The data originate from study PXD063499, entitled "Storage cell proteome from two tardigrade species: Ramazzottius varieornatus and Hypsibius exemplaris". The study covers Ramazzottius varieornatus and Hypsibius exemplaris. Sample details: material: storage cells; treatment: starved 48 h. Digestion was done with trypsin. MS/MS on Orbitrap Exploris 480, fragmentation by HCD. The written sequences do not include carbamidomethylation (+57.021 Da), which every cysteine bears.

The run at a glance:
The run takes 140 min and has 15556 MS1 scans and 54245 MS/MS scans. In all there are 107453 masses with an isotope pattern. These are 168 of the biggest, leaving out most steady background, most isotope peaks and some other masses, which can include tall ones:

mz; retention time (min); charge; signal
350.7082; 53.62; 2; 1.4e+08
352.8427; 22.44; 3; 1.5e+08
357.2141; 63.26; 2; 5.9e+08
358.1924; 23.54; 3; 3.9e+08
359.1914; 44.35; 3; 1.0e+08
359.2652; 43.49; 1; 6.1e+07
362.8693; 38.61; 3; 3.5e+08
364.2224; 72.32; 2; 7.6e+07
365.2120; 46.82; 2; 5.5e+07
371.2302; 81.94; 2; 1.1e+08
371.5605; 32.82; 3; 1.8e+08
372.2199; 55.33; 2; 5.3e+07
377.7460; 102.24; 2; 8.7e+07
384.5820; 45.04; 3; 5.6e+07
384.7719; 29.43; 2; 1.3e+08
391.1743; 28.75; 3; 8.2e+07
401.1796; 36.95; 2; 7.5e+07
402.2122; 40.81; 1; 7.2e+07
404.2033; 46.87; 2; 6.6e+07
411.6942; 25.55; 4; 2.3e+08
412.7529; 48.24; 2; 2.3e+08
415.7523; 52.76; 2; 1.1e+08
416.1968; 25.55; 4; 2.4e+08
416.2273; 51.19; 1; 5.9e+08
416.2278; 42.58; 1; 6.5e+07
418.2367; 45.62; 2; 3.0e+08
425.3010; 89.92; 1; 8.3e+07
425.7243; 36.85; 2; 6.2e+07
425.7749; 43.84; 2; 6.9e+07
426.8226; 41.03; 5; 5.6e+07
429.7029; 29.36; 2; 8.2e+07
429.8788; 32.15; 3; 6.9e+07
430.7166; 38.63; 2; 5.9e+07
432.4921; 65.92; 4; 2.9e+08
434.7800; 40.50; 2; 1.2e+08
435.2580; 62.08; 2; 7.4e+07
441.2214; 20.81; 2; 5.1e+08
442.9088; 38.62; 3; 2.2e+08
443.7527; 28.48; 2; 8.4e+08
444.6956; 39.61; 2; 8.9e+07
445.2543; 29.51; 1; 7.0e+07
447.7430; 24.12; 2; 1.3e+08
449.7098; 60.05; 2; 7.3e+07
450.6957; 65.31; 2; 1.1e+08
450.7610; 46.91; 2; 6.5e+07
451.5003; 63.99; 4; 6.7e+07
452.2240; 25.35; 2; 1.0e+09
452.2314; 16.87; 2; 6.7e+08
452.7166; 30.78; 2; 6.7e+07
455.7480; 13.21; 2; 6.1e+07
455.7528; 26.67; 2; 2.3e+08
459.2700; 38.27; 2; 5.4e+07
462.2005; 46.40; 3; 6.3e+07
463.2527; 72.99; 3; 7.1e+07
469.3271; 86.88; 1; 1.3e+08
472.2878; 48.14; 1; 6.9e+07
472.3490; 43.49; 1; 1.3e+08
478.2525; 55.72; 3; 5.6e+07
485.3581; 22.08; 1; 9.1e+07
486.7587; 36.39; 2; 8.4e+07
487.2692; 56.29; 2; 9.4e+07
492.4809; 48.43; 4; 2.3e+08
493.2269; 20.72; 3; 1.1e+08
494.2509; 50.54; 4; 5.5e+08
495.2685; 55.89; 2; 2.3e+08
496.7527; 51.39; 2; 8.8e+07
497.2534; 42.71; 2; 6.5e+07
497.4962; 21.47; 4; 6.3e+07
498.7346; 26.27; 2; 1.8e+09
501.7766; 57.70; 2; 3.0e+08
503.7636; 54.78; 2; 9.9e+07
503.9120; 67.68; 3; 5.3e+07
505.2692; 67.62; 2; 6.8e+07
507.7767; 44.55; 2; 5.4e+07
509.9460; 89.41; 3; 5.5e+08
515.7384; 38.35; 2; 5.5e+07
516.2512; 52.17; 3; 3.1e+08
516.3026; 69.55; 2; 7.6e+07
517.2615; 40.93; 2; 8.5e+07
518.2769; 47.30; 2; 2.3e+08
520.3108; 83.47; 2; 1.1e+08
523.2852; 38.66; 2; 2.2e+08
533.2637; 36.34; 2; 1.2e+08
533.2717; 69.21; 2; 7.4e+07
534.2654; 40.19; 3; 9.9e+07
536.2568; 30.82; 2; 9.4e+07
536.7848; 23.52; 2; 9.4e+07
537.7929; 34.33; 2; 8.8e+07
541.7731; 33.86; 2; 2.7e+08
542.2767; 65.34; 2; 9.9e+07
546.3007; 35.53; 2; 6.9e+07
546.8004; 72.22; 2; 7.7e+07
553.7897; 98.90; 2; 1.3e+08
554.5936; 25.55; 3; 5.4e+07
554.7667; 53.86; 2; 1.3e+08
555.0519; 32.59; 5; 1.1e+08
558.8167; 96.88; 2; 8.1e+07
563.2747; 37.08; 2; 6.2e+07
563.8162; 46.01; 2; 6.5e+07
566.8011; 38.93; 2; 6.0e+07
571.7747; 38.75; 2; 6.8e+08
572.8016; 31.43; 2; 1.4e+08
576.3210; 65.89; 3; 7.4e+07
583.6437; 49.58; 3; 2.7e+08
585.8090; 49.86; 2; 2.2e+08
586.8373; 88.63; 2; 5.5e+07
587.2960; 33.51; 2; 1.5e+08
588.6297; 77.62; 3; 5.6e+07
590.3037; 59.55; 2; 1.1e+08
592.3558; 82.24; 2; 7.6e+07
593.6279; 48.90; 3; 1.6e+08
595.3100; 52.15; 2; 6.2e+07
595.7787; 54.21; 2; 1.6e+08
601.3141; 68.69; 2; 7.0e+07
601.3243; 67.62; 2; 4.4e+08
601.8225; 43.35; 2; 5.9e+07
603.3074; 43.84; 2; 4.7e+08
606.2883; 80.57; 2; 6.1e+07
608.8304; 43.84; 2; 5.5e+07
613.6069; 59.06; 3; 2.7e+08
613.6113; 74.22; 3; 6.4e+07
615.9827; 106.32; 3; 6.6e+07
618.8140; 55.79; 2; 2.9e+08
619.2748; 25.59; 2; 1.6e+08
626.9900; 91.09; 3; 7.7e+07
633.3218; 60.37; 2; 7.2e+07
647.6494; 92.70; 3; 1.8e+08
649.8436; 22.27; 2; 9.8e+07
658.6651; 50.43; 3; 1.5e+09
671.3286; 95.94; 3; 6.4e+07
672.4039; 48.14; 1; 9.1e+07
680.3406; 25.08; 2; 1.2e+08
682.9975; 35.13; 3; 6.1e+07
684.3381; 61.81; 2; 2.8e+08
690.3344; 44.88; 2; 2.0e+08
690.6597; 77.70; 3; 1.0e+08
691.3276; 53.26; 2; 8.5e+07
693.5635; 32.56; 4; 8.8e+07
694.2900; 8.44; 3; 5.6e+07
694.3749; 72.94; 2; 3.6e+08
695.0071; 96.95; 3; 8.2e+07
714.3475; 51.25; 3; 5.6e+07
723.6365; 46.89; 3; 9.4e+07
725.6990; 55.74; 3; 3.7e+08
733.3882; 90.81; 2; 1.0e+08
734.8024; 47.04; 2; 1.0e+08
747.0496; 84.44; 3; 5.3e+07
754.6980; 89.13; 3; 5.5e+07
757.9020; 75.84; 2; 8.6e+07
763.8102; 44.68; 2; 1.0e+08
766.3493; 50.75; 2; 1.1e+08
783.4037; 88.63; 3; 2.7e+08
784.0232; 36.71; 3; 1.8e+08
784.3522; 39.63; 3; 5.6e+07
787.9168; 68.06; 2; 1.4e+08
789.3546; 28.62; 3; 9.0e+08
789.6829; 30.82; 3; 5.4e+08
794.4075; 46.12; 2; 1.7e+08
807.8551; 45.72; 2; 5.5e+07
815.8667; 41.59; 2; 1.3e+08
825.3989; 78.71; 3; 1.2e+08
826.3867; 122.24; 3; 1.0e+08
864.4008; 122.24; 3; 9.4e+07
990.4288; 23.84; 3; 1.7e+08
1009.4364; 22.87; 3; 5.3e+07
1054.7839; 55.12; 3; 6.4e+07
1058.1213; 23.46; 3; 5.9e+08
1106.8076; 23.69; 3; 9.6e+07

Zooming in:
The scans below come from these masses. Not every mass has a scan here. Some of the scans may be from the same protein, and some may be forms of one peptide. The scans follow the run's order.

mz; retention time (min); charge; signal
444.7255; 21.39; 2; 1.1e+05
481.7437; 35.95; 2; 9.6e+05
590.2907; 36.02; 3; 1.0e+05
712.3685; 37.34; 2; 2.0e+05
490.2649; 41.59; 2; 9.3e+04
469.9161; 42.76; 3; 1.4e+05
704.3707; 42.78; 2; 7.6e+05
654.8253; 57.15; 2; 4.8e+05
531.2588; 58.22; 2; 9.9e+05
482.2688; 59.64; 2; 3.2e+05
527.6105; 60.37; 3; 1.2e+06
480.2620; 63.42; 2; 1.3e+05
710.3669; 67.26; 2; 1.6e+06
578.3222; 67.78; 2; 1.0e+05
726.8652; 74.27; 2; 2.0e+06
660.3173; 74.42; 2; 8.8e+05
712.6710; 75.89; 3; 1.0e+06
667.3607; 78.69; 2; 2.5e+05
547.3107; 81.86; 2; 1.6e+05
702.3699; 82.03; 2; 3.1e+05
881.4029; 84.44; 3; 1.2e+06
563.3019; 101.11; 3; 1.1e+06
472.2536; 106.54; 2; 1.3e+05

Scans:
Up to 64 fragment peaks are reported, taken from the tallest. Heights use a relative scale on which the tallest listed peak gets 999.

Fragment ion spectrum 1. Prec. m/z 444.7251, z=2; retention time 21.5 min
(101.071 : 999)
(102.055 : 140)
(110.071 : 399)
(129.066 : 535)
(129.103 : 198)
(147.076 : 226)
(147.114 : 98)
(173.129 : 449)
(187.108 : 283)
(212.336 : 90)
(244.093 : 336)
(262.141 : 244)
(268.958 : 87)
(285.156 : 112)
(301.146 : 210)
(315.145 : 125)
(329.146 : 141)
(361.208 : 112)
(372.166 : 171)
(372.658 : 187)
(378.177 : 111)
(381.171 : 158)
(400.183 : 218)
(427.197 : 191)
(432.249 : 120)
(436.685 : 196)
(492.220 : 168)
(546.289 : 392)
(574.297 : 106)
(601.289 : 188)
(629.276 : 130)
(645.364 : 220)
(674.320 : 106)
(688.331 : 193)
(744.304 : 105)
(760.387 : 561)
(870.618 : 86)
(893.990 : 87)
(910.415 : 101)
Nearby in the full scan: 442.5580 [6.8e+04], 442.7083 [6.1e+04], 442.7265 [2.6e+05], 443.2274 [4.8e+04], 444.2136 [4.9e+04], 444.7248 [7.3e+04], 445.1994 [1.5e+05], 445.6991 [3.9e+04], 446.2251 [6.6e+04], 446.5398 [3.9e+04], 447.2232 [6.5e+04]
Ions assigned: 147.114 (y1); 262.141 (y2); 361.208 (y3); 432.249 (y4); 546.289 (y5); 645.364 (y6); 760.387 (y7); 129.066 (b2); 244.093 (b3); 129.103 (y1-H2O); 101.071 (a2); 285.156 (internal VNA); 329.146 (internal DVN); 400.183 (internal ADVN)
Plausible peptides:
1. GADVNAVDK	firm
From: Uncharacterized protein (RvY_09905-1, A0A1D1VFF8)

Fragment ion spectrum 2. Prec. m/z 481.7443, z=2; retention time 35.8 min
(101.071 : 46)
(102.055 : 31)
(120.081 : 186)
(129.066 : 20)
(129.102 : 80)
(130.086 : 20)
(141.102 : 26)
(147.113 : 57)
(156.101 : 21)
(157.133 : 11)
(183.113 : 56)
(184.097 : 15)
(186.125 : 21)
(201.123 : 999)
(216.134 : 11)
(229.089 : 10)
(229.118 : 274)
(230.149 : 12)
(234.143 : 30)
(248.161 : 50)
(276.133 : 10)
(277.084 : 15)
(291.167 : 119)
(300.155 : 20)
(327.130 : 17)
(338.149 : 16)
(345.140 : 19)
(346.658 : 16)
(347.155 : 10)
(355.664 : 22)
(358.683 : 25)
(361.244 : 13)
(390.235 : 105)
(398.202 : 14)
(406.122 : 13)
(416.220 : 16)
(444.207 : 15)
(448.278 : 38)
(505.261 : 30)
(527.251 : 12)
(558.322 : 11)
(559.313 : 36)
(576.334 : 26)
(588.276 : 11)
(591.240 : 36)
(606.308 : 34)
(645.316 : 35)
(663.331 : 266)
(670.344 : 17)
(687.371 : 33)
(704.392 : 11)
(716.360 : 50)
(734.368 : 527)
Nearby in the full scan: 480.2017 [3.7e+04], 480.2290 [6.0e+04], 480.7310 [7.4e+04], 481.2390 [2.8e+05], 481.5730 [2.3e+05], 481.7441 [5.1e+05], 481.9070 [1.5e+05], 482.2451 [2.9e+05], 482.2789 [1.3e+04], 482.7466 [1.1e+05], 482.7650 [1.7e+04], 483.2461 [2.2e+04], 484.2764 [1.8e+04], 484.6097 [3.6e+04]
Ions assigned: 147.113 (y1); 234.143 (y2); 291.167 (y3); 390.235 (y4); 505.261 (y5); 606.308 (y6); 663.331 (y7); 734.368 (y8); 229.118 (b2); 300.155 (b3); 129.102 (y1-H2O); 130.086 (y1-NH3); 216.134 (y2-H2O); 645.316 (y7-H2O); 716.360 (y8-H2O); 358.683 (y8-H2O^2); 201.123 (a2); 101.071 (internal AG-CO); 129.066 (internal AG); 345.140 (internal AGTD)
Plausible peptides:
1. DLAGTDVGSK	firm
From: LEM domain-containing protein (RvY_10517-1, A0A1D1VFF4)
Apparently also in the isolation window: GKM[Oxidation]EEFQQSLTK [z=3] - 186.125 (b2); 248.161 (y2); 361.244 (y3); 448.278 (y4); 576.334 (y5); 591.240 (b5); 704.392 (y6)

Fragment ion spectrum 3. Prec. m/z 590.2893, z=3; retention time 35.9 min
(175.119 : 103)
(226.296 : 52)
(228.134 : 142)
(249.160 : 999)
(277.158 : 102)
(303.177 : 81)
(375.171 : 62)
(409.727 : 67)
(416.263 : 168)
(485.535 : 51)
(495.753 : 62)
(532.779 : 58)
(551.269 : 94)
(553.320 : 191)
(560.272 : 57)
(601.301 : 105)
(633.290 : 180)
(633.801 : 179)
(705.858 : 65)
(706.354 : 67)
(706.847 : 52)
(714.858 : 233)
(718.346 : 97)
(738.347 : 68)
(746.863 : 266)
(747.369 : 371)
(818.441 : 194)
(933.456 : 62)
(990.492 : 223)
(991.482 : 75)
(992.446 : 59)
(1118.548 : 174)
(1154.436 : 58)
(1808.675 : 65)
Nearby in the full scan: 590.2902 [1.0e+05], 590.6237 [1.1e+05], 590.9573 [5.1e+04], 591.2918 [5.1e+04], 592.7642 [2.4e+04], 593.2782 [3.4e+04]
Ions assigned: 175.119 (y1); 303.177 (y2); 416.263 (y3); 553.320 (y4); 818.441 (y7); 409.727 (y7^2); 933.456 (y8); 990.492 (y9); 495.753 (y9^2); 1118.548 (y10); 633.290 (y11^2); 718.346 (y13^2); 746.863 (y14^2); 277.158 (b2); 551.269 (y10-NH3^2); 601.301 (y11-CH4SO^2); 714.858 (y14-CH4SO^2); 738.347 (y14-NH3^2); 249.160 (a2); 228.134 (internal IGG); 375.171 (internal GGIM[Oxidation]); 747.369 (y14^2 iso1)
Plausible peptides:
1. YIGGIM[Oxidation]QGDAGHHIQR	firm
From: Carboxylesterase type B domain-containing protein (RvY_02028-1, A0A1D1UJ65)

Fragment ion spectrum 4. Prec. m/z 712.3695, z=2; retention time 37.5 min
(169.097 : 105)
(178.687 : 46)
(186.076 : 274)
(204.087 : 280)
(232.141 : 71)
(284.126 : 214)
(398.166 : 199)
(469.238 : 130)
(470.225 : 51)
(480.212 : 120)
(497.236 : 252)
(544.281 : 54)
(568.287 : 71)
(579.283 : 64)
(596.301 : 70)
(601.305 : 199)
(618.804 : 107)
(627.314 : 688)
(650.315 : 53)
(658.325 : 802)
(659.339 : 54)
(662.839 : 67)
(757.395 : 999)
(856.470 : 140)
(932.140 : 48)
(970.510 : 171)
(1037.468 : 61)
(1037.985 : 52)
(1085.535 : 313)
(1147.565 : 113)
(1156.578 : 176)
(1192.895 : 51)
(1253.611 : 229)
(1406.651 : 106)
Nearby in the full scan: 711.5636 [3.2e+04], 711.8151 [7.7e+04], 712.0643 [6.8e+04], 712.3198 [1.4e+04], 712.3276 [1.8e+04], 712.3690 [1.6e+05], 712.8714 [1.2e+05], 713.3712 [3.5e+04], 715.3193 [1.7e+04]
Ions assigned: 232.141 (y2); 544.281 (y5); 601.305 (y6); 658.325 (y7); 757.395 (y8); 856.470 (y9); 970.510 (y10); 1085.535 (y11); 1156.578 (y12); 1253.611 (y13); 627.314 (y13^2); 662.839 (y14^2); 618.804 (y13-NH3^2); 650.315 (b7-NH3); 169.097 (internal AP); 284.126 (internal PAD); 398.166 (internal PADN); 497.236 (internal PADNV); 596.301 (internal PADNVV)
Plausible peptides:
1. VAPADNVVGGP[Oxidation]QAGR	fair
From: LEM domain-containing protein (RvY_10517-1, A0A1D1VFF4), if the peptide is right

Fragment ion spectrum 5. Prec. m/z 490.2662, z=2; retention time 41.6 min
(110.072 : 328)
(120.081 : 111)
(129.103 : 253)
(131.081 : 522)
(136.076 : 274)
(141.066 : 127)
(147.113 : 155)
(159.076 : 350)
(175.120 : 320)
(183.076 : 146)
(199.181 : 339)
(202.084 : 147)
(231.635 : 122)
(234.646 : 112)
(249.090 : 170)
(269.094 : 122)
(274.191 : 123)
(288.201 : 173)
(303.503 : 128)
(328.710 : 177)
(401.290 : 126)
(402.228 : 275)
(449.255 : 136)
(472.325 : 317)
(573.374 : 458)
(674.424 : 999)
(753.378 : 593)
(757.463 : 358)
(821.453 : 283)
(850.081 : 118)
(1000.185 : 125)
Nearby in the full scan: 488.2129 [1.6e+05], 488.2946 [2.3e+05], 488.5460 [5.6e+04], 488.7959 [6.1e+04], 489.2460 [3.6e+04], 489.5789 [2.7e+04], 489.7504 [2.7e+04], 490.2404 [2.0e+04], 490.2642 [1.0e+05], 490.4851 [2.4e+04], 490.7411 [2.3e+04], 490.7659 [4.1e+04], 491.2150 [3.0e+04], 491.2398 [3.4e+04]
Ions assigned: 175.120 (y1); 288.201 (y2); 401.290 (y3); 472.325 (y4); 573.374 (y5); 674.424 (y6); 821.453 (y7); 159.076 (b2); 328.710 (y6-H2O^2); 757.463 (y7-CH4SO); 402.228 (y7-H2O^2); 141.066 (b2-H2O); 131.081 (a2); 249.090 (internal M[Oxidation]T)
Plausible peptides:
1. SAM[Oxidation]TTALLR	firm
From: Neurotransmitter-gated ion-channel ligand-binding domain-containing protein (RvY_16562-1, A0A1D1VYW6)

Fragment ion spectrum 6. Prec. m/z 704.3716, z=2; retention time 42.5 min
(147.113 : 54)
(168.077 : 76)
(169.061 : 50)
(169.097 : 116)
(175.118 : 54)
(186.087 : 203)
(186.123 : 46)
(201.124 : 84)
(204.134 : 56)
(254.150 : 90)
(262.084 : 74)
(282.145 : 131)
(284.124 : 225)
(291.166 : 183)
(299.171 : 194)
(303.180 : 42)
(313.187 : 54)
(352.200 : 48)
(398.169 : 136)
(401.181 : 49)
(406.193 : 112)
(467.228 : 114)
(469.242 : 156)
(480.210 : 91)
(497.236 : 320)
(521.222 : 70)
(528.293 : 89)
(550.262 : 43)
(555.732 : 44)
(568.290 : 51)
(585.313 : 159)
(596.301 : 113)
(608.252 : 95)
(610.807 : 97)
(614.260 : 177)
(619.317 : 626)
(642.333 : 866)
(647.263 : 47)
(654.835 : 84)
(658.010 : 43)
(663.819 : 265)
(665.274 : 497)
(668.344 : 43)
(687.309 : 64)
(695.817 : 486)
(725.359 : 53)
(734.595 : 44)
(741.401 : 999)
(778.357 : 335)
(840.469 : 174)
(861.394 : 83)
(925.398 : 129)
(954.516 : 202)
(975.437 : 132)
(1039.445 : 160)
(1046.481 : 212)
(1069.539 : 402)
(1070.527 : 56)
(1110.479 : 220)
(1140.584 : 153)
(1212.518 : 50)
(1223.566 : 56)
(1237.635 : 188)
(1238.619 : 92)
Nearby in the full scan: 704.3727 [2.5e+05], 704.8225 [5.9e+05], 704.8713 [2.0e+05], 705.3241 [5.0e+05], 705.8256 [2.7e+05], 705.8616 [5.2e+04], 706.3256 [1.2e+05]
Ions assigned: 175.118 (y1); 303.180 (y3); 528.293 (y5); 585.313 (y6); 642.333 (y7); 741.401 (y8); 840.469 (y9); 954.516 (y10); 1069.539 (y11); 1140.584 (y12); 1237.635 (y13); 619.317 (y13^2); 654.835 (y14^2); 568.290 (y6-NH3); 469.242 (y10-NH3^2); 610.807 (y13-NH3^2); 550.262 (b6-H2O); 169.097 (internal AP); 284.124 (internal PAD); 313.187 (internal NVV); 398.169 (internal PADN); 497.236 (internal PADNV); 596.301 (internal PADNVV)
Plausible peptides:
1. VAPADNVVGGPQAGR	firm
From: LEM domain-containing protein (RvY_10517-1, A0A1D1VFF4)

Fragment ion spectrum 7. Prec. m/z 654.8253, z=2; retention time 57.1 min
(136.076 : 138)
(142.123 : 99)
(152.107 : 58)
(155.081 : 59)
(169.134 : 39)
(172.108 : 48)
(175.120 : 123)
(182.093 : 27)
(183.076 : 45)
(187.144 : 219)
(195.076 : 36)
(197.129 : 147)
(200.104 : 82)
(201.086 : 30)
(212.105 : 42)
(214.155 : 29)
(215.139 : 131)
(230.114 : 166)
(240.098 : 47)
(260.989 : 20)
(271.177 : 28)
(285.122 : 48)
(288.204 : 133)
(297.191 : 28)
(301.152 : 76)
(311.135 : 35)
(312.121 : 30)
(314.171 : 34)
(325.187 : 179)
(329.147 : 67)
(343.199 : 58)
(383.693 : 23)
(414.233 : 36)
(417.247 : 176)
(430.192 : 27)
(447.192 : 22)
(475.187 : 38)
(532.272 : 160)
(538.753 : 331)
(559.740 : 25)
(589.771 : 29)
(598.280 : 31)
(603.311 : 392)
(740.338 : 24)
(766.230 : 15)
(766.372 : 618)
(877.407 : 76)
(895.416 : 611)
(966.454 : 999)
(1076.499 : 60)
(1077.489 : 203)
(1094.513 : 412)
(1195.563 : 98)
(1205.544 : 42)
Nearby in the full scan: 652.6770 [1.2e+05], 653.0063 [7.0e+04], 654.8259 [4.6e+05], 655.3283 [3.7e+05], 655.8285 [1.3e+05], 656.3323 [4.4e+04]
Ions assigned: 175.120 (y1); 288.204 (y2); 417.247 (y3); 532.272 (y4); 603.311 (y5); 766.372 (y6); 383.693 (y6^2); 895.416 (y7); 966.454 (y8); 1094.513 (y9); 1195.563 (y10); 598.280 (y10^2); 215.139 (b2); 343.199 (b3); 414.233 (b4); 271.177 (y2-NH3); 877.407 (y7-H2O); 1076.499 (y9-H2O); 1077.489 (y9-NH3); 538.753 (y9-H2O^2); 589.771 (y10-NH3^2); 197.129 (b2-H2O); 325.187 (b3-H2O); 187.144 (a2); 172.108 (internal QA-CO); 183.076 (internal AE-H2O); 200.104 (internal QA); 201.086 (internal AE); 212.105 (internal TQ-H2O); 230.114 (internal TQ); 301.152 (internal TQA); 311.135 (internal QAE-H2O); 329.147 (internal QAE); 430.192 (internal TQAE); 136.076 (Y immonium)
Plausible peptides:
1. LTQAEYADELR	firm
From: LEM domain-containing protein (RvY_10517-1, A0A1D1VFF4)

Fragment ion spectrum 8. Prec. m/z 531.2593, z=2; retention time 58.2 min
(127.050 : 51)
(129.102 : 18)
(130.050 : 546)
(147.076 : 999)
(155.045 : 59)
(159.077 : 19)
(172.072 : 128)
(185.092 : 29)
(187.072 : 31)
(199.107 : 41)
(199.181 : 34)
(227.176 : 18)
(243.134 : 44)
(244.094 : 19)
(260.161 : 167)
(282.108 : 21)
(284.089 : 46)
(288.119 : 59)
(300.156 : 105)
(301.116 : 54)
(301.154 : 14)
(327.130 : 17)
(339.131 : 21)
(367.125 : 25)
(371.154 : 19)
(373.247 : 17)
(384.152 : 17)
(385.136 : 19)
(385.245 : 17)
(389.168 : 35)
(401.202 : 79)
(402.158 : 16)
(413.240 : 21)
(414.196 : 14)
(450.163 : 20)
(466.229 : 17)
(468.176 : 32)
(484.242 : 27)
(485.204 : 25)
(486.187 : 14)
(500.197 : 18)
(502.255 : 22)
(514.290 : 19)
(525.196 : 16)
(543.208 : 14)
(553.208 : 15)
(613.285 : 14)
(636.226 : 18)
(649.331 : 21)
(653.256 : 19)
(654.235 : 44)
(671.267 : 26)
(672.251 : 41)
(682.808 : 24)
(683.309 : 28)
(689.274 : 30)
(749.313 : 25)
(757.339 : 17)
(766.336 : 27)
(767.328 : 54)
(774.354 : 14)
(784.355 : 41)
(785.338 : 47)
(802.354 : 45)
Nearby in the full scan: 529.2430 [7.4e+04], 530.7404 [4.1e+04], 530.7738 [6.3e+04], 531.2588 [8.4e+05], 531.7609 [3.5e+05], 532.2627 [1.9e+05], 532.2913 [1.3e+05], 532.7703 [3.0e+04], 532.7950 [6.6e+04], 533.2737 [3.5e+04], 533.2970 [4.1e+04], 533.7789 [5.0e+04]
Ions assigned: 147.076 (y1); 260.161 (y2); 373.247 (y3); 172.072 (b2); 301.116 (b3); 402.158 (b4); 689.274 (b7); 802.354 (b8); 130.050 (y1-NH3); 243.134 (y2-NH3); 155.045 (b2-NH3); 284.089 (b3-NH3); 384.152 (b4-H2O); 385.136 (b4-NH3); 485.204 (b5-H2O); 486.187 (b5-NH3); 543.208 (b6-NH3); 671.267 (b7-H2O); 672.251 (b7-NH3); 784.355 (b8-H2O); 785.338 (b8-NH3); 159.077 (internal TG); 187.072 (internal GE); 199.181 (internal LI-CO); 227.176 (internal LI); 244.094 (internal NE); 288.119 (internal TGE); 300.156 (internal GEL); 389.168 (internal ETTG); 401.202 (internal TGEL); 413.240 (internal GELI)
Plausible peptides:
1. GNETTGELIQ	firm
From: Neurotransmitter-gated ion-channel ligand-binding domain-containing protein (RvY_16562-1, A0A1D1VYW6)

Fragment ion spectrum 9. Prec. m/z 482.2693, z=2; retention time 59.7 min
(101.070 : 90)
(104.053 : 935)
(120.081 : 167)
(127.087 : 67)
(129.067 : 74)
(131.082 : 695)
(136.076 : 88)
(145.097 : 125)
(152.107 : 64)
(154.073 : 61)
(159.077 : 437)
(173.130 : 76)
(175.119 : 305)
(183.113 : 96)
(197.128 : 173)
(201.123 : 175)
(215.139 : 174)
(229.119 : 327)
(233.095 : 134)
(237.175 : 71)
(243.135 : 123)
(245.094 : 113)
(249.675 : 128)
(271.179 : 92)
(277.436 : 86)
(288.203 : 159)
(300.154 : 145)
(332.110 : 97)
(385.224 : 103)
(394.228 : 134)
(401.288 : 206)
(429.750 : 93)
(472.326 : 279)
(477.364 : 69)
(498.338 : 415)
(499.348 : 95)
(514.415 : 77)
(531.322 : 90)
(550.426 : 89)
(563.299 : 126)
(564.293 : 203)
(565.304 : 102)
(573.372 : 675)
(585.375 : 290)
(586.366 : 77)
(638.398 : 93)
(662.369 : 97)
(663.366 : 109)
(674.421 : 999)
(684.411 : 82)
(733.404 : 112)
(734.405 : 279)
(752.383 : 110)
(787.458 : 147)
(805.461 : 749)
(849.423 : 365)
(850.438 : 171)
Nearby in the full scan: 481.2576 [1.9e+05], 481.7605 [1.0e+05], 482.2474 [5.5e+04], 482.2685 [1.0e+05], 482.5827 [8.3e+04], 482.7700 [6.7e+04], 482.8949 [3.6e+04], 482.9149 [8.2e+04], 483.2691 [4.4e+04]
Relative to scan 5, the neutral mass is about 15.99 Da lighter. Recurring here: scan 5's b2, y1, y2, y3, y4, y5 and y6. Moved by the same mass: that scan's y7 to 805.461.
Ions assigned: 175.119 (y1); 288.203 (y2); 401.288 (y3); 472.326 (y4); 573.372 (y5); 674.421 (y6); 805.461 (y7); 159.077 (b2); 271.179 (y2-NH3); 787.458 (y7-H2O); 394.228 (y7-H2O^2); 429.750 (y8-H2O^2); 131.082 (a2); 233.095 (internal MT); 104.053 (M immonium)
Plausible peptides:
1. SAMTTALLR	firm
From: Neurotransmitter-gated ion-channel ligand-binding domain-containing protein (RvY_16562-1, A0A1D1VYW6)

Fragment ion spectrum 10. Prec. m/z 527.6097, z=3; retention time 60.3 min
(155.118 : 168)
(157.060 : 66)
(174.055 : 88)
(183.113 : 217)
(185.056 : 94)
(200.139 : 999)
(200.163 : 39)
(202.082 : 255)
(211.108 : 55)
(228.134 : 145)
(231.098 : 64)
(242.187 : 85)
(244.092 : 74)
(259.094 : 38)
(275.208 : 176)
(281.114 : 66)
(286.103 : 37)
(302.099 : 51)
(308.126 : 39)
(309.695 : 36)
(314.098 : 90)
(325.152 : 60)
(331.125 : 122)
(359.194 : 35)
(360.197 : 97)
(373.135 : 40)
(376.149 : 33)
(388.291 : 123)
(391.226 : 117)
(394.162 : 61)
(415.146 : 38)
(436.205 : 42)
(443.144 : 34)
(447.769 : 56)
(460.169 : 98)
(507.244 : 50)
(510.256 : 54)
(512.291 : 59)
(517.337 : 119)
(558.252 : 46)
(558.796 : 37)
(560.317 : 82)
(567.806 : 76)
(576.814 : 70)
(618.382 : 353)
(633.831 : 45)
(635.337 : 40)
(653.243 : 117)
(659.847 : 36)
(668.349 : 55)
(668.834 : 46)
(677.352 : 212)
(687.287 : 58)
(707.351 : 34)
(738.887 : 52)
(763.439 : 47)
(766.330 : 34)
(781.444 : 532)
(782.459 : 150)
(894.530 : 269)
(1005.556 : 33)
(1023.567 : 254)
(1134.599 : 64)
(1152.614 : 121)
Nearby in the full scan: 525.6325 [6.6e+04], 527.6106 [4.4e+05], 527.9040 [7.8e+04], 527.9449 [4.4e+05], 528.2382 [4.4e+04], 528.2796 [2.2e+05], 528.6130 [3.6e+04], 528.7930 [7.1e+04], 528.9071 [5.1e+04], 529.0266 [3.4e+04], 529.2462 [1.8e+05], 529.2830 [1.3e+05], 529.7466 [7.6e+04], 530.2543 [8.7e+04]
Ions assigned: 275.208 (y2); 388.291 (y3); 517.337 (y4); 618.382 (y5); 309.695 (y5^2); 781.444 (y6); 391.226 (y6^2); 894.530 (y7); 447.769 (y7^2); 1023.567 (y8); 512.291 (y8^2); 1152.614 (y9); 576.814 (y9^2); 633.831 (y10^2); 677.352 (y11^2); 228.134 (b2); 558.252 (b5); 687.287 (b6); 763.439 (y6-H2O); 1005.556 (y8-H2O); 1134.599 (y9-H2O); 567.806 (y9-H2O^2); 668.349 (y11-H2O^2); 668.834 (y11-NH3^2); 211.108 (b2-NH3); 200.139 (a2); 202.082 (internal SN); 231.098 (internal TE); 242.187 (internal LK); 244.092 (internal NE); 259.094 (internal EE); 331.125 (internal SNE); 373.135 (internal NEE); 376.149 (internal YTE-H2O); 394.162 (internal YTE); 460.169 (internal SNEE); 507.244 (internal ELYT)
Plausible peptides:
1. NLSNEELYTELKK	firm
From: LEM domain-containing protein (RvY_10517-1, A0A1D1VFF4)

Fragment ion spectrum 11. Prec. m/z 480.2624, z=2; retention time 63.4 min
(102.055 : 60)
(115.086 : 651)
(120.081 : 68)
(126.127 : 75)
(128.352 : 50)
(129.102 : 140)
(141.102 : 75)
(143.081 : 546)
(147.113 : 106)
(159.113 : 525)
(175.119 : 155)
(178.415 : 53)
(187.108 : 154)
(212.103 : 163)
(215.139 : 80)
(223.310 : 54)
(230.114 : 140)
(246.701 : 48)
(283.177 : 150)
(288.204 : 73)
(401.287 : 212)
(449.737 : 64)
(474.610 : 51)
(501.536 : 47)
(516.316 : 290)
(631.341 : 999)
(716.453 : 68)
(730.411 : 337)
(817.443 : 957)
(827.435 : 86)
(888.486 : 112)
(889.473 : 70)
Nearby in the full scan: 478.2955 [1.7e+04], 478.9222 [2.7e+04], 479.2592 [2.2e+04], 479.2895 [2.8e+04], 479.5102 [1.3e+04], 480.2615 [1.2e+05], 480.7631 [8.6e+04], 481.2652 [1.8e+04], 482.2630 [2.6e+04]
Ions assigned: 175.119 (y1); 288.204 (y2); 401.287 (y3); 516.316 (y4); 631.341 (y5); 730.411 (y6); 817.443 (y7); 888.486 (y8); 143.081 (b2); 230.114 (b3); 212.103 (b3-H2O); 115.086 (a2); 159.113 (internal SV-CO); 187.108 (internal SV)
Plausible peptides:
1. AASVDDILR	firm
From: Carboxylesterase type B domain-containing protein (RvY_02028-1, A0A1D1UJ65)

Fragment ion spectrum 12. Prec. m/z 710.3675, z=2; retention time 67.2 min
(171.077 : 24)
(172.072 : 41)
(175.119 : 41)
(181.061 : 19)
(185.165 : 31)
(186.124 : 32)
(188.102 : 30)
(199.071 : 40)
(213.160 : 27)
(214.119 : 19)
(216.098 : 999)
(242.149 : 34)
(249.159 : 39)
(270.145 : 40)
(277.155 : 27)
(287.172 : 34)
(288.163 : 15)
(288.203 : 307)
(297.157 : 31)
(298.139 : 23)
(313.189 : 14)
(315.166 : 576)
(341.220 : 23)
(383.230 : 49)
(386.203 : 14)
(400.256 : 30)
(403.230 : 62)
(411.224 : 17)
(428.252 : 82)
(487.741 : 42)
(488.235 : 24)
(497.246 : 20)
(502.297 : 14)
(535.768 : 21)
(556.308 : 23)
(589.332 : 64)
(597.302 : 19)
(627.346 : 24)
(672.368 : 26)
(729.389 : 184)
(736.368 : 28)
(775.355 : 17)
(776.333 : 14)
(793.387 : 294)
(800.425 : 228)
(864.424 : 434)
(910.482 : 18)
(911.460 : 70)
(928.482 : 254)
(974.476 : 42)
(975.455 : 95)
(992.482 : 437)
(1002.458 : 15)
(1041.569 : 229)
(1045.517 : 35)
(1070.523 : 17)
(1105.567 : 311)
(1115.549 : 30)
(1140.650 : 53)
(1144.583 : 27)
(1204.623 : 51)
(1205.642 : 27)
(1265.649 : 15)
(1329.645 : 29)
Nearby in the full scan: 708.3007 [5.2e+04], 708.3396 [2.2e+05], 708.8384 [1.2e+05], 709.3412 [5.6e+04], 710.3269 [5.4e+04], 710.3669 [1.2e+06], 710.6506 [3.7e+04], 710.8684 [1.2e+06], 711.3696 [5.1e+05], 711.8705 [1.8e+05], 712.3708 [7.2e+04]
Ions assigned: 175.119 (y1); 288.203 (y2); 403.230 (y3); 502.297 (y4); 589.332 (y5); 736.368 (y6); 793.387 (y7); 864.424 (y8); 992.482 (y9); 1105.567 (y10); 216.098 (b2); 315.166 (b3); 428.252 (b4); 556.308 (b5); 627.346 (b6); 386.203 (y3-NH3); 672.368 (y6-CH4SO); 729.389 (y7-CH4SO); 800.425 (y8-CH4SO); 928.482 (y9-CH4SO); 974.476 (y9-H2O); 975.455 (y9-NH3); 487.741 (y9-H2O^2); 488.235 (y9-NH3^2); 1041.569 (y10-CH4SO); 199.071 (b2-NH3); 297.157 (b3-H2O); 298.139 (b3-NH3); 411.224 (b4-NH3); 188.102 (a2); 287.172 (a3); 400.256 (a4); 185.165 (internal VL-CO); 186.124 (internal NV-CO); 213.160 (internal VL); 214.119 (internal NV); 242.149 (internal LQ); 313.189 (internal LQA); 341.220 (internal VLQ)
Plausible peptides:
1. TNVLQAGM[Oxidation]SVDLR	firm
From: Neurotransmitter-gated ion-channel ligand-binding domain-containing protein (RvY_16562-1, A0A1D1VYW6)

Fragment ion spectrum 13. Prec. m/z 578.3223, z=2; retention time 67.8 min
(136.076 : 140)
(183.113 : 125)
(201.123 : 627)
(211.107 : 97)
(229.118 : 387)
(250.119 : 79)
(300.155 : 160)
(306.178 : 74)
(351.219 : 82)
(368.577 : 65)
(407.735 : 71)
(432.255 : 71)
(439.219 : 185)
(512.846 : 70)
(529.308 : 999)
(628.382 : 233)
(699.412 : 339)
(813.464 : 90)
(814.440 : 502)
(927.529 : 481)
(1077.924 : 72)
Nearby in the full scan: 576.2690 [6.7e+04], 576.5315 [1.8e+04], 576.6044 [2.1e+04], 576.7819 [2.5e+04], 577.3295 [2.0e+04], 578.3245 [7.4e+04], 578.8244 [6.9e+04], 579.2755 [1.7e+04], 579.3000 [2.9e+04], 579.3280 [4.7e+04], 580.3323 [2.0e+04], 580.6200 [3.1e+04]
Ions assigned: 432.255 (y4); 529.308 (y5); 628.382 (y6); 699.412 (y7); 814.440 (y8); 927.529 (y9); 229.118 (b2); 306.178 (y6-NH3^2); 211.107 (b2-H2O); 439.219 (b4-H2O); 201.123 (a2); 300.155 (internal LDA)
Plausible peptides:
1. EVLDAVPGVTR	firm
From: Acyltransferase (RvY_01169-1, A0A1D1UFQ6)

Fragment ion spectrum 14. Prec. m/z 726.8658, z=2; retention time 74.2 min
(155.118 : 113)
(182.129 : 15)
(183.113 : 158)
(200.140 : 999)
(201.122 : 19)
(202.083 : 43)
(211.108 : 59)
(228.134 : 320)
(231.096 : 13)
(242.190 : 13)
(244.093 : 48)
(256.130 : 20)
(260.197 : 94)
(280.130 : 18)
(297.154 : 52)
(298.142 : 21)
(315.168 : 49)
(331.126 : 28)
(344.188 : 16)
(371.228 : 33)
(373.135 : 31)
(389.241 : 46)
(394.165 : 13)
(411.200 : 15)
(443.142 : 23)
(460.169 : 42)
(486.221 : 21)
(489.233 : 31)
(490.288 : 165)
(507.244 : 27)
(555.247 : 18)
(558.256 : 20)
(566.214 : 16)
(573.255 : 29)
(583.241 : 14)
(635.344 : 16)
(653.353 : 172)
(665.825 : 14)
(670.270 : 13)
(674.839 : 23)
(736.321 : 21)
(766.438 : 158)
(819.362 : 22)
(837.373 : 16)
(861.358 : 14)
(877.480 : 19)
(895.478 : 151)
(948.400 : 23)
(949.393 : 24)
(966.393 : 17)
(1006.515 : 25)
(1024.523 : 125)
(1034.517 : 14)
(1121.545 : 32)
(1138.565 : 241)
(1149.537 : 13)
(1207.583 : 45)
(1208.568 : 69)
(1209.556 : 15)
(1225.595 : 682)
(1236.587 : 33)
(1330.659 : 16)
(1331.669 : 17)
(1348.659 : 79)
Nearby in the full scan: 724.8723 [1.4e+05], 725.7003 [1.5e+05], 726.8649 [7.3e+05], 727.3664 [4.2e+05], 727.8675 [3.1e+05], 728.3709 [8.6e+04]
Relative to scan 10, the neutral mass is about 128.09 Da lighter. Recurring here: that scan's b2 and b5. Shifted by that mass: that scan's y3 to 260.197 (y2 here), y4 to 389.241 (y3 here), y5 to 490.288 (y4 here), y6 to 653.353 (y5 here), y7 to 766.438 (y6 here).
Ions assigned: 260.197 (y2); 389.241 (y3); 490.288 (y4); 653.353 (y5); 766.438 (y6); 895.478 (y7); 1024.523 (y8); 1138.565 (y9); 1225.595 (y10); 228.134 (b2); 315.168 (b3); 558.256 (b5); 371.228 (y3-H2O); 635.344 (y5-H2O); 1006.515 (y8-H2O); 1121.545 (y9-NH3); 1207.583 (y10-H2O); 1208.568 (y10-NH3); 211.108 (b2-NH3); 297.154 (b3-H2O); 298.142 (b3-NH3); 411.200 (b4-H2O); 670.270 (b6-NH3); 200.140 (a2); 183.113 (internal LS-H2O); 201.122 (internal LS); 202.083 (internal SN); 231.096 (internal TE); 244.093 (internal NE); 331.126 (internal SNE); 373.135 (internal NEE); 394.165 (internal YTE); 460.169 (internal SNEE); 486.221 (internal NEEL); 507.244 (internal ELYT)
Plausible peptides:
1. NLSNEELYTELK	firm
From: LEM domain-containing protein (RvY_10517-1, A0A1D1VFF4)

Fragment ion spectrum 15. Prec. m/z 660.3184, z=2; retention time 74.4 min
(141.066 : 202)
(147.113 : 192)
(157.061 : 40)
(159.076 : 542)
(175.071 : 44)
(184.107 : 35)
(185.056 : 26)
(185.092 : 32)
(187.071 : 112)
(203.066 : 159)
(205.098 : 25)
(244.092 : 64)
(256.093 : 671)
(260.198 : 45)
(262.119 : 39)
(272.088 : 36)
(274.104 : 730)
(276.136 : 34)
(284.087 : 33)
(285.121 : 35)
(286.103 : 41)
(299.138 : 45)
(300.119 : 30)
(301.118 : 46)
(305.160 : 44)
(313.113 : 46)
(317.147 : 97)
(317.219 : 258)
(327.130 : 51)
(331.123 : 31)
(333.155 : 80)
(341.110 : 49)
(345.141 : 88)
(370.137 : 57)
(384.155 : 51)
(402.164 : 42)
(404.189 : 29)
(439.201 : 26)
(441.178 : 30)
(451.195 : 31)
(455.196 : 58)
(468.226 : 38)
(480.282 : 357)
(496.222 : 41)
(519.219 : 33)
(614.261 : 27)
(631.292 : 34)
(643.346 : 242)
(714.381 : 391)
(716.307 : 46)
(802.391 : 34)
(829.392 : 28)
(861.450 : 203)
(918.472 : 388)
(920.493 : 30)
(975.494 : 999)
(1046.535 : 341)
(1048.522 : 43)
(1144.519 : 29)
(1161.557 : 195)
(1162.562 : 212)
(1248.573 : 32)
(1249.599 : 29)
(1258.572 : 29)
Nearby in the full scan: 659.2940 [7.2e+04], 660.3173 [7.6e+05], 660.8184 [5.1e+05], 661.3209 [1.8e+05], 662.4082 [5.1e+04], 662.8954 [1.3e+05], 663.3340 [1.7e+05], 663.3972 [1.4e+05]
Ions assigned: 147.113 (y1); 260.198 (y2); 317.219 (y3); 480.282 (y4); 643.346 (y5); 714.381 (y6); 861.450 (y7); 918.472 (y8); 975.494 (y9); 1046.535 (y10); 1161.557 (y11); 159.076 (b2); 274.104 (b3); 345.141 (b4); 402.164 (b5); 141.066 (b2-H2O); 256.093 (b3-H2O); 327.130 (b4-H2O); 384.155 (b5-H2O); 317.147 (a4); 175.071 (internal SD-CO); 185.056 (internal SD-H2O); 187.071 (internal DA); 203.066 (internal SD); 205.098 (internal GF); 244.092 (internal DAG); 262.119 (internal GGF); 276.136 (internal GFA); 331.123 (internal SDAG); 333.155 (internal AGGF); 439.201 (internal GFAY); 455.196 (internal AYYG); 1162.562 (y11 iso1)
Plausible peptides:
1. ASDAGGFAYYGIK	firm
From: Carboxylesterase type B domain-containing protein (RvY_02028-1, A0A1D1UJ65)

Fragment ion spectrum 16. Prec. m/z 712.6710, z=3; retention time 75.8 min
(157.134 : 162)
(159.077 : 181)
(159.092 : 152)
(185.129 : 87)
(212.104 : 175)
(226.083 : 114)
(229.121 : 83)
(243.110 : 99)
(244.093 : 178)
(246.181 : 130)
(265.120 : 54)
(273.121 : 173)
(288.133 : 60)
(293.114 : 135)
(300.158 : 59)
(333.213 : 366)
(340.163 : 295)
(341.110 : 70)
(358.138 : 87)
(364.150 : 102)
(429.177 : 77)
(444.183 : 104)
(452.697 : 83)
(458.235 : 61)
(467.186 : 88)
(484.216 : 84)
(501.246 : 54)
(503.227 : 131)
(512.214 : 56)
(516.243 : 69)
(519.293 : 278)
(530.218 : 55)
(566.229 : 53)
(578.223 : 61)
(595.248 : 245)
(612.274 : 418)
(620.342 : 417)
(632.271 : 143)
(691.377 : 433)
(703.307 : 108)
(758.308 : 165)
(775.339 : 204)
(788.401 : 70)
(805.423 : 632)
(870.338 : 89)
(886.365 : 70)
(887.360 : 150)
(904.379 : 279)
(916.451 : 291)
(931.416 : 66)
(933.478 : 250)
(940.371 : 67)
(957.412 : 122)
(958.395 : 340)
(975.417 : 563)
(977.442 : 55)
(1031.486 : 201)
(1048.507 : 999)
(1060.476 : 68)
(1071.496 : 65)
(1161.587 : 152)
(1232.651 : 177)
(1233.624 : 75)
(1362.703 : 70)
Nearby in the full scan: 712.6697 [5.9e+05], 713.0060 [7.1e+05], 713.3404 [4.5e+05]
Ions assigned: 246.181 (y2); 333.213 (y3); 519.293 (y4); 620.342 (y5); 691.377 (y6); 805.423 (y7); 933.478 (y8); 1048.507 (y9); 1161.587 (y10); 159.077 (b2); 273.121 (b3); 484.216 (b5); 612.274 (b6); 775.339 (b7); 904.379 (b8); 975.417 (b9); 788.401 (y7-NH3); 916.451 (y8-NH3); 458.235 (y8-H2O^2); 1031.486 (y9-NH3); 516.243 (y9-NH3^2); 467.186 (b5-NH3); 595.248 (b6-NH3); 758.308 (b7-NH3); 886.365 (b8-H2O); 887.360 (b8-NH3); 957.412 (b9-H2O); 958.395 (b9-NH3); 157.134 (internal AI-CO); 185.129 (internal AI); 212.104 (internal NP); 229.121 (internal ID); 243.110 (internal NQ); 244.093 (internal DQ); 265.120 (internal YE-CO); 288.133 (internal TW); 293.114 (internal YE); 300.158 (internal AID); 340.163 (internal PNQ); 358.138 (internal DQN); 364.150 (internal YEA); 503.227 (internal PNQY); 632.271 (internal PNQYE); 703.307 (internal PNQYEA); 159.092 (W immonium)
Plausible peptides:
1. TGNPNQYEAIDQNATWSVK	firm
From: Carboxylesterase type B domain-containing protein (RvY_02028-1, A0A1D1UJ65)

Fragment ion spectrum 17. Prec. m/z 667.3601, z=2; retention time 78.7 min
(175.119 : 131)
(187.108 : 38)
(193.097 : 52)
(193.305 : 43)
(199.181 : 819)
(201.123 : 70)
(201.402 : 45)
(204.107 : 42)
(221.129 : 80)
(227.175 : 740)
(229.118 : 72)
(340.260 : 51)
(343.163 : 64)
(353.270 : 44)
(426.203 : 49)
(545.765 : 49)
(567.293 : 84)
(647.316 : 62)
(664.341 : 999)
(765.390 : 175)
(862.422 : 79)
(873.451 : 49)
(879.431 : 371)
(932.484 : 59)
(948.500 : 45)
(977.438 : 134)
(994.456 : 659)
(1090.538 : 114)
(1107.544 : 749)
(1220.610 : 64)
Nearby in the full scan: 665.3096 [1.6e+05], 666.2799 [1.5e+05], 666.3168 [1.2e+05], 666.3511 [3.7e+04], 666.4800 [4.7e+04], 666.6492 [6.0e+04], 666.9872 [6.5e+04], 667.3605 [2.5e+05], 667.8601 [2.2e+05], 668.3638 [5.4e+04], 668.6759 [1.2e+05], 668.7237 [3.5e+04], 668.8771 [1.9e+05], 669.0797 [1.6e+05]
Ions assigned: 175.119 (y1); 567.293 (y5); 664.341 (y6); 765.390 (y7); 879.431 (y8); 994.456 (y9); 1107.544 (y10); 227.175 (b2); 340.260 (b3); 647.316 (y6-NH3); 977.438 (y9-NH3); 545.765 (y10-NH3^2); 199.181 (a2); 201.123 (internal LD-CO); 229.118 (internal LD); 343.163 (internal LDN)
Plausible peptides:
1. LLLDNTPGSFTR	firm
From: Acyltransferase (RvY_01169-1, A0A1D1UFQ6)

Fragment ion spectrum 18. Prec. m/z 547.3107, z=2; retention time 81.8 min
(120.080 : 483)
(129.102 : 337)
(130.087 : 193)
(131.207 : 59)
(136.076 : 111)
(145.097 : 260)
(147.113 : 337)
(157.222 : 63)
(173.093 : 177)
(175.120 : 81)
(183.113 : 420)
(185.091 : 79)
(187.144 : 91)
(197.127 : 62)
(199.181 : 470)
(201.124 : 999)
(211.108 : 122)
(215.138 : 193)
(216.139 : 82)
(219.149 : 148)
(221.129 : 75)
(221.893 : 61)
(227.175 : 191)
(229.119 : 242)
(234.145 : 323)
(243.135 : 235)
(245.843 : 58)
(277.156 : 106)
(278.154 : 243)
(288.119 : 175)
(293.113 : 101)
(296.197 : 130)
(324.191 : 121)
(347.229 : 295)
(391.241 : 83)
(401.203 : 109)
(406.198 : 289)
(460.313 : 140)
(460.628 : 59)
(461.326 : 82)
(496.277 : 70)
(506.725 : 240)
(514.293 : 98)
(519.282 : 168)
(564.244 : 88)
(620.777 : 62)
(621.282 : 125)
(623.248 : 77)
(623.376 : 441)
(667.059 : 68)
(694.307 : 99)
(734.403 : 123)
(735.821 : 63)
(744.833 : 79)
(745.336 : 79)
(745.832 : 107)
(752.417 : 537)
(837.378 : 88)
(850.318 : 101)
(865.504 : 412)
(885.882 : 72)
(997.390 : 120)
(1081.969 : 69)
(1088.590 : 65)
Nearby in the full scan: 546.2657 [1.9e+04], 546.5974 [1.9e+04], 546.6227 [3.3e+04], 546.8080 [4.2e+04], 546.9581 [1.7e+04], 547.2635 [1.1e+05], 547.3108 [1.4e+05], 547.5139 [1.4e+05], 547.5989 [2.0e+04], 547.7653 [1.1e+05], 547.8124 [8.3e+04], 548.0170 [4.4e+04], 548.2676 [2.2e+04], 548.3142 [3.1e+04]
Ions assigned: 147.113 (y1); 234.145 (y2); 347.229 (y3); 460.313 (y4); 623.376 (y5); 752.417 (y6); 865.504 (y7); 229.119 (b2); 129.102 (y1-H2O); 130.087 (y1-NH3); 734.403 (y6-H2O); 211.108 (b2-H2O); 324.191 (b3-H2O); 201.124 (a2); 406.198 (internal IEY); 519.282 (internal IEYL); 136.076 (Y immonium)
Plausible peptides:
1. EVIEYLISK	tentative
2. EVIEYLLSK	tentative
Leucine and isoleucine cannot be told apart here.
From: Uncharacterized protein (RvY_09905-1, A0A1D1VFF8)

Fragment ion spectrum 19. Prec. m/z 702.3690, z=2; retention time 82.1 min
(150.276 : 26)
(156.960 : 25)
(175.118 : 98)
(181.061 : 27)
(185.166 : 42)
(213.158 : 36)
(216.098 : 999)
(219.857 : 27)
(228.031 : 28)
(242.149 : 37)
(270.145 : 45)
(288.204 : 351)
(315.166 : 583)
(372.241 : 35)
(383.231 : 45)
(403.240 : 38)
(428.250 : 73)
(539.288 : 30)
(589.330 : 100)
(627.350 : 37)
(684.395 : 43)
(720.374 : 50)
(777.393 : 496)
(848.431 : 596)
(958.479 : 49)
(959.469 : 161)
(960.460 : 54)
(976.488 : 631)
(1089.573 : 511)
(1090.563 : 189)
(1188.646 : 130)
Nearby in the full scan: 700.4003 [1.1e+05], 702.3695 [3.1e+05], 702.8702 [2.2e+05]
Against scan 12, this peptide measures about 16.00 Da lighter. Recurring here: that scan's b2, b3, b4, b6, y1, y2 and y5. Moved by the same mass: scan 12's y6 to 720.374, y7 to 777.393, y8 to 848.431, y9 to 976.488, y10 to 1089.573.
Ions assigned: 175.118 (y1); 288.204 (y2); 589.330 (y5); 720.374 (y6); 777.393 (y7); 848.431 (y8); 976.488 (y9); 1089.573 (y10); 1188.646 (y11); 216.098 (b2); 315.166 (b3); 428.250 (b4); 627.350 (b6); 958.479 (y9-H2O); 959.469 (y9-NH3); 539.288 (b5-NH3); 185.166 (internal VL-CO); 213.158 (internal VL); 242.149 (internal LQ)
Plausible peptides:
1. TNVLQAGMSVDLR	firm
From: Neurotransmitter-gated ion-channel ligand-binding domain-containing protein (RvY_16562-1, A0A1D1VYW6)

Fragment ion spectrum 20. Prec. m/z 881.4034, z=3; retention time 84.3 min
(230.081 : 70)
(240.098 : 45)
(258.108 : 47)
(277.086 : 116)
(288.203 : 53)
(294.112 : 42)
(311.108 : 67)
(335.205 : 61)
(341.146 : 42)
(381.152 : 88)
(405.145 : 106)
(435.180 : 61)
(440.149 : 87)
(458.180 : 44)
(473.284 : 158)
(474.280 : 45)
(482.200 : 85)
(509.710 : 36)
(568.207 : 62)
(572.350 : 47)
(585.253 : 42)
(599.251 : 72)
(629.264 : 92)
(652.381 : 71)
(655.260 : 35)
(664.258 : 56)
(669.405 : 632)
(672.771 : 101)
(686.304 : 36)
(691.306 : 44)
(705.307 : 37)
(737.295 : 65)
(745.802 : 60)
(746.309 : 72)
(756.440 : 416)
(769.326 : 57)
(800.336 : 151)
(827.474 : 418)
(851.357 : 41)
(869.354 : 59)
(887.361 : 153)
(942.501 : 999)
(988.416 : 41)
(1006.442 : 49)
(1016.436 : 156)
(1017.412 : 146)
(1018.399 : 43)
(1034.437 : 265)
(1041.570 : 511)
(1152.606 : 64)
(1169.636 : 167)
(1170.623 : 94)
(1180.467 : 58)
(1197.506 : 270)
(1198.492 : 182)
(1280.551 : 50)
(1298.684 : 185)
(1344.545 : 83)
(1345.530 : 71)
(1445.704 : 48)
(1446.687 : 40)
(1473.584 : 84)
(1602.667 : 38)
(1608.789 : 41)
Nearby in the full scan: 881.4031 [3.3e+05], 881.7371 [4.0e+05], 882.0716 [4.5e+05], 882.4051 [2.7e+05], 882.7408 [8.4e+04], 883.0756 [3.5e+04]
Ions assigned: 288.203 (y2); 473.284 (y4); 572.350 (y5); 669.405 (y6); 335.205 (y6^2); 756.440 (y7); 827.474 (y8); 942.501 (y9); 1041.570 (y10); 1169.636 (y11); 1298.684 (y12); 1445.704 (y13); 1608.789 (y14); 381.152 (b4); 482.200 (b5); 629.264 (b6); 800.336 (b8); 887.361 (b9); 1034.437 (b10); 1197.506 (b11); 599.251 (b11^2); 1344.545 (b12); 672.771 (b12^2); 1473.584 (b13); 737.295 (b13^2); 652.381 (y6-NH3); 1152.606 (y11-NH3); 869.354 (b9-H2O); 435.180 (b9-H2O^2); 1016.436 (b10-H2O); 1017.412 (b10-NH3); 1180.467 (b11-NH3); 664.258 (b12-NH3^2); 1006.442 (a10); 240.098 (internal EQ-H2O); 258.108 (internal EQ); 277.086 (internal M[Oxidation]E); 311.108 (internal YM[Oxidation]); 405.145 (internal M[Oxidation]EQ); 440.149 (internal YM[Oxidation]E); 568.207 (internal YM[Oxidation]EQ)
Plausible peptides:
1. AGHDTFGNSFYM[Oxidation]EQVDASPVGQLR	firm
From: LEM domain-containing protein (RvY_10517-1, A0A1D1VFF4)

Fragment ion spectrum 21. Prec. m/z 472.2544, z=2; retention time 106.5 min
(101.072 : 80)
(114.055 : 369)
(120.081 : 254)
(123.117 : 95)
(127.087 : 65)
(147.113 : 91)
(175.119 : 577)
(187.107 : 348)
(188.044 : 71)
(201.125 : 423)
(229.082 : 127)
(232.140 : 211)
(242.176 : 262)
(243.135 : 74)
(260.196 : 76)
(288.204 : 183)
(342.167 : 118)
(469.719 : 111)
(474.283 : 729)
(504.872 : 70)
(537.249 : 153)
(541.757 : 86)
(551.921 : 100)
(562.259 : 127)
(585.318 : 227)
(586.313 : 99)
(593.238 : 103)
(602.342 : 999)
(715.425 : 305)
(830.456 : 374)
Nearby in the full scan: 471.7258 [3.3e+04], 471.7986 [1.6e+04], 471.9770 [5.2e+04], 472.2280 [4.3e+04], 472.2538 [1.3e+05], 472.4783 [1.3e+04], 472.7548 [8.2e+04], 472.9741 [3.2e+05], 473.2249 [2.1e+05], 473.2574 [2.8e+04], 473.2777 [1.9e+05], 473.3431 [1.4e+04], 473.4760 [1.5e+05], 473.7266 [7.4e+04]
Ions assigned: 175.119 (y1); 288.204 (y2); 474.283 (y3); 602.342 (y4); 715.425 (y5); 830.456 (y6); 114.055 (b1); 229.082 (b2); 342.167 (b3); 585.318 (y4-NH3); 101.072 (Q immonium)
Plausible peptides:
1. [Acetyl]-ADLQWIR	firm
From: LEM domain-containing protein (RvY_10517-1, A0A1D1VFF4)

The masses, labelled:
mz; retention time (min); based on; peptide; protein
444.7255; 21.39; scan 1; GADVNAVDK; Uncharacterized protein (A0A1D1VFF8)
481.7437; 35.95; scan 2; DLAGTDVGSK; LEM domain-containing protein (A0A1D1VFF4)
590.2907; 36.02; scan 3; YIGGIM[Oxidation]QGDAGHHIQR; Carboxylesterase type B domain-containing protein (A0A1D1UJ65)
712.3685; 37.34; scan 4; VAPADNVVGGP[Oxidation]QAGR (uncertain); LEM domain-containing protein (A0A1D1VFF4), if the peptide is right
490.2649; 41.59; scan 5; SAM[Oxidation]TTALLR; Neurotransmitter-gated ion-channel ligand-binding domain-containing protein (A0A1D1VYW6)
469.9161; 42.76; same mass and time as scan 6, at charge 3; VAPADNVVGGPQAGR; LEM domain-containing protein (A0A1D1VFF4)
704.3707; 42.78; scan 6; VAPADNVVGGPQAGR; LEM domain-containing protein (A0A1D1VFF4)
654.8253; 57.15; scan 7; LTQAEYADELR; LEM domain-containing protein (A0A1D1VFF4)
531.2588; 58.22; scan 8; GNETTGELIQ; Neurotransmitter-gated ion-channel ligand-binding domain-containing protein (A0A1D1VYW6)
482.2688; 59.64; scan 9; SAMTTALLR; Neurotransmitter-gated ion-channel ligand-binding domain-containing protein (A0A1D1VYW6)
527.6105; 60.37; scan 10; NLSNEELYTELKK; LEM domain-containing protein (A0A1D1VFF4)
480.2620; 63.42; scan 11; AASVDDILR; Carboxylesterase type B domain-containing protein (A0A1D1UJ65)
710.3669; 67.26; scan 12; TNVLQAGM[Oxidation]SVDLR; Neurotransmitter-gated ion-channel ligand-binding domain-containing protein (A0A1D1VYW6)
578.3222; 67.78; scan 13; EVLDAVPGVTR; Acyltransferase (A0A1D1UFQ6)
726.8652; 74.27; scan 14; NLSNEELYTELK; LEM domain-containing protein (A0A1D1VFF4)
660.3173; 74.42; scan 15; ASDAGGFAYYGIK; Carboxylesterase type B domain-containing protein (A0A1D1UJ65)
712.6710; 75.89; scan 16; TGNPNQYEAIDQNATWSVK; Carboxylesterase type B domain-containing protein (A0A1D1UJ65)
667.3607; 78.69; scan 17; LLLDNTPGSFTR; Acyltransferase (A0A1D1UFQ6)
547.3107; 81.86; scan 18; EVIEYLISK (I or L uncertain); Uncharacterized protein (A0A1D1VFF8)
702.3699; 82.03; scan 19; TNVLQAGMSVDLR; Neurotransmitter-gated ion-channel ligand-binding domain-containing protein (A0A1D1VYW6)
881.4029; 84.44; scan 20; AGHDTFGNSFYM[Oxidation]EQVDASPVGQLR; LEM domain-containing protein (A0A1D1VFF4)
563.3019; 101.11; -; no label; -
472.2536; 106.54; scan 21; [Acetyl]-ADLQWIR; LEM domain-containing protein (A0A1D1VFF4)

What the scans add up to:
- Scans 1 and 18: 2 peptides of Uncharacterized protein (RvY_09905-1, A0A1D1VFF8). These scans cover residues 53-70 of its 123 residues.
- Scans 2, 6, 7, 10, 14, 20 and 21: 7 peptides of LEM domain-containing protein (RvY_10517-1, A0A1D1VFF4). These scans cover residues 2-21, 87-110, 133-142, 166-176 and 183-197 of its 204 residues. Scan 4 may belong here too.
- Scans 3, 11, 15 and 16: 4 peptides of Carboxylesterase type B domain-containing protein (RvY_02028-1, A0A1D1UJ65). These scans cover residues 48-60, 285-293, 344-359 and 518-536 of its 554 residues.
- Scans 5, 8, 9, 12 and 19: 3 peptides of Neurotransmitter-gated ion-channel ligand-binding domain-containing protein (RvY_16562-1, A0A1D1VYW6). These scans cover residues 25-33, 70-82 and 236-245 of its 245 residues.
- Scans 13 and 17: 2 peptides of Acyltransferase (RvY_01169-1, A0A1D1UFQ6). These scans cover residues 192-202 and 236-247 of its 338 residues.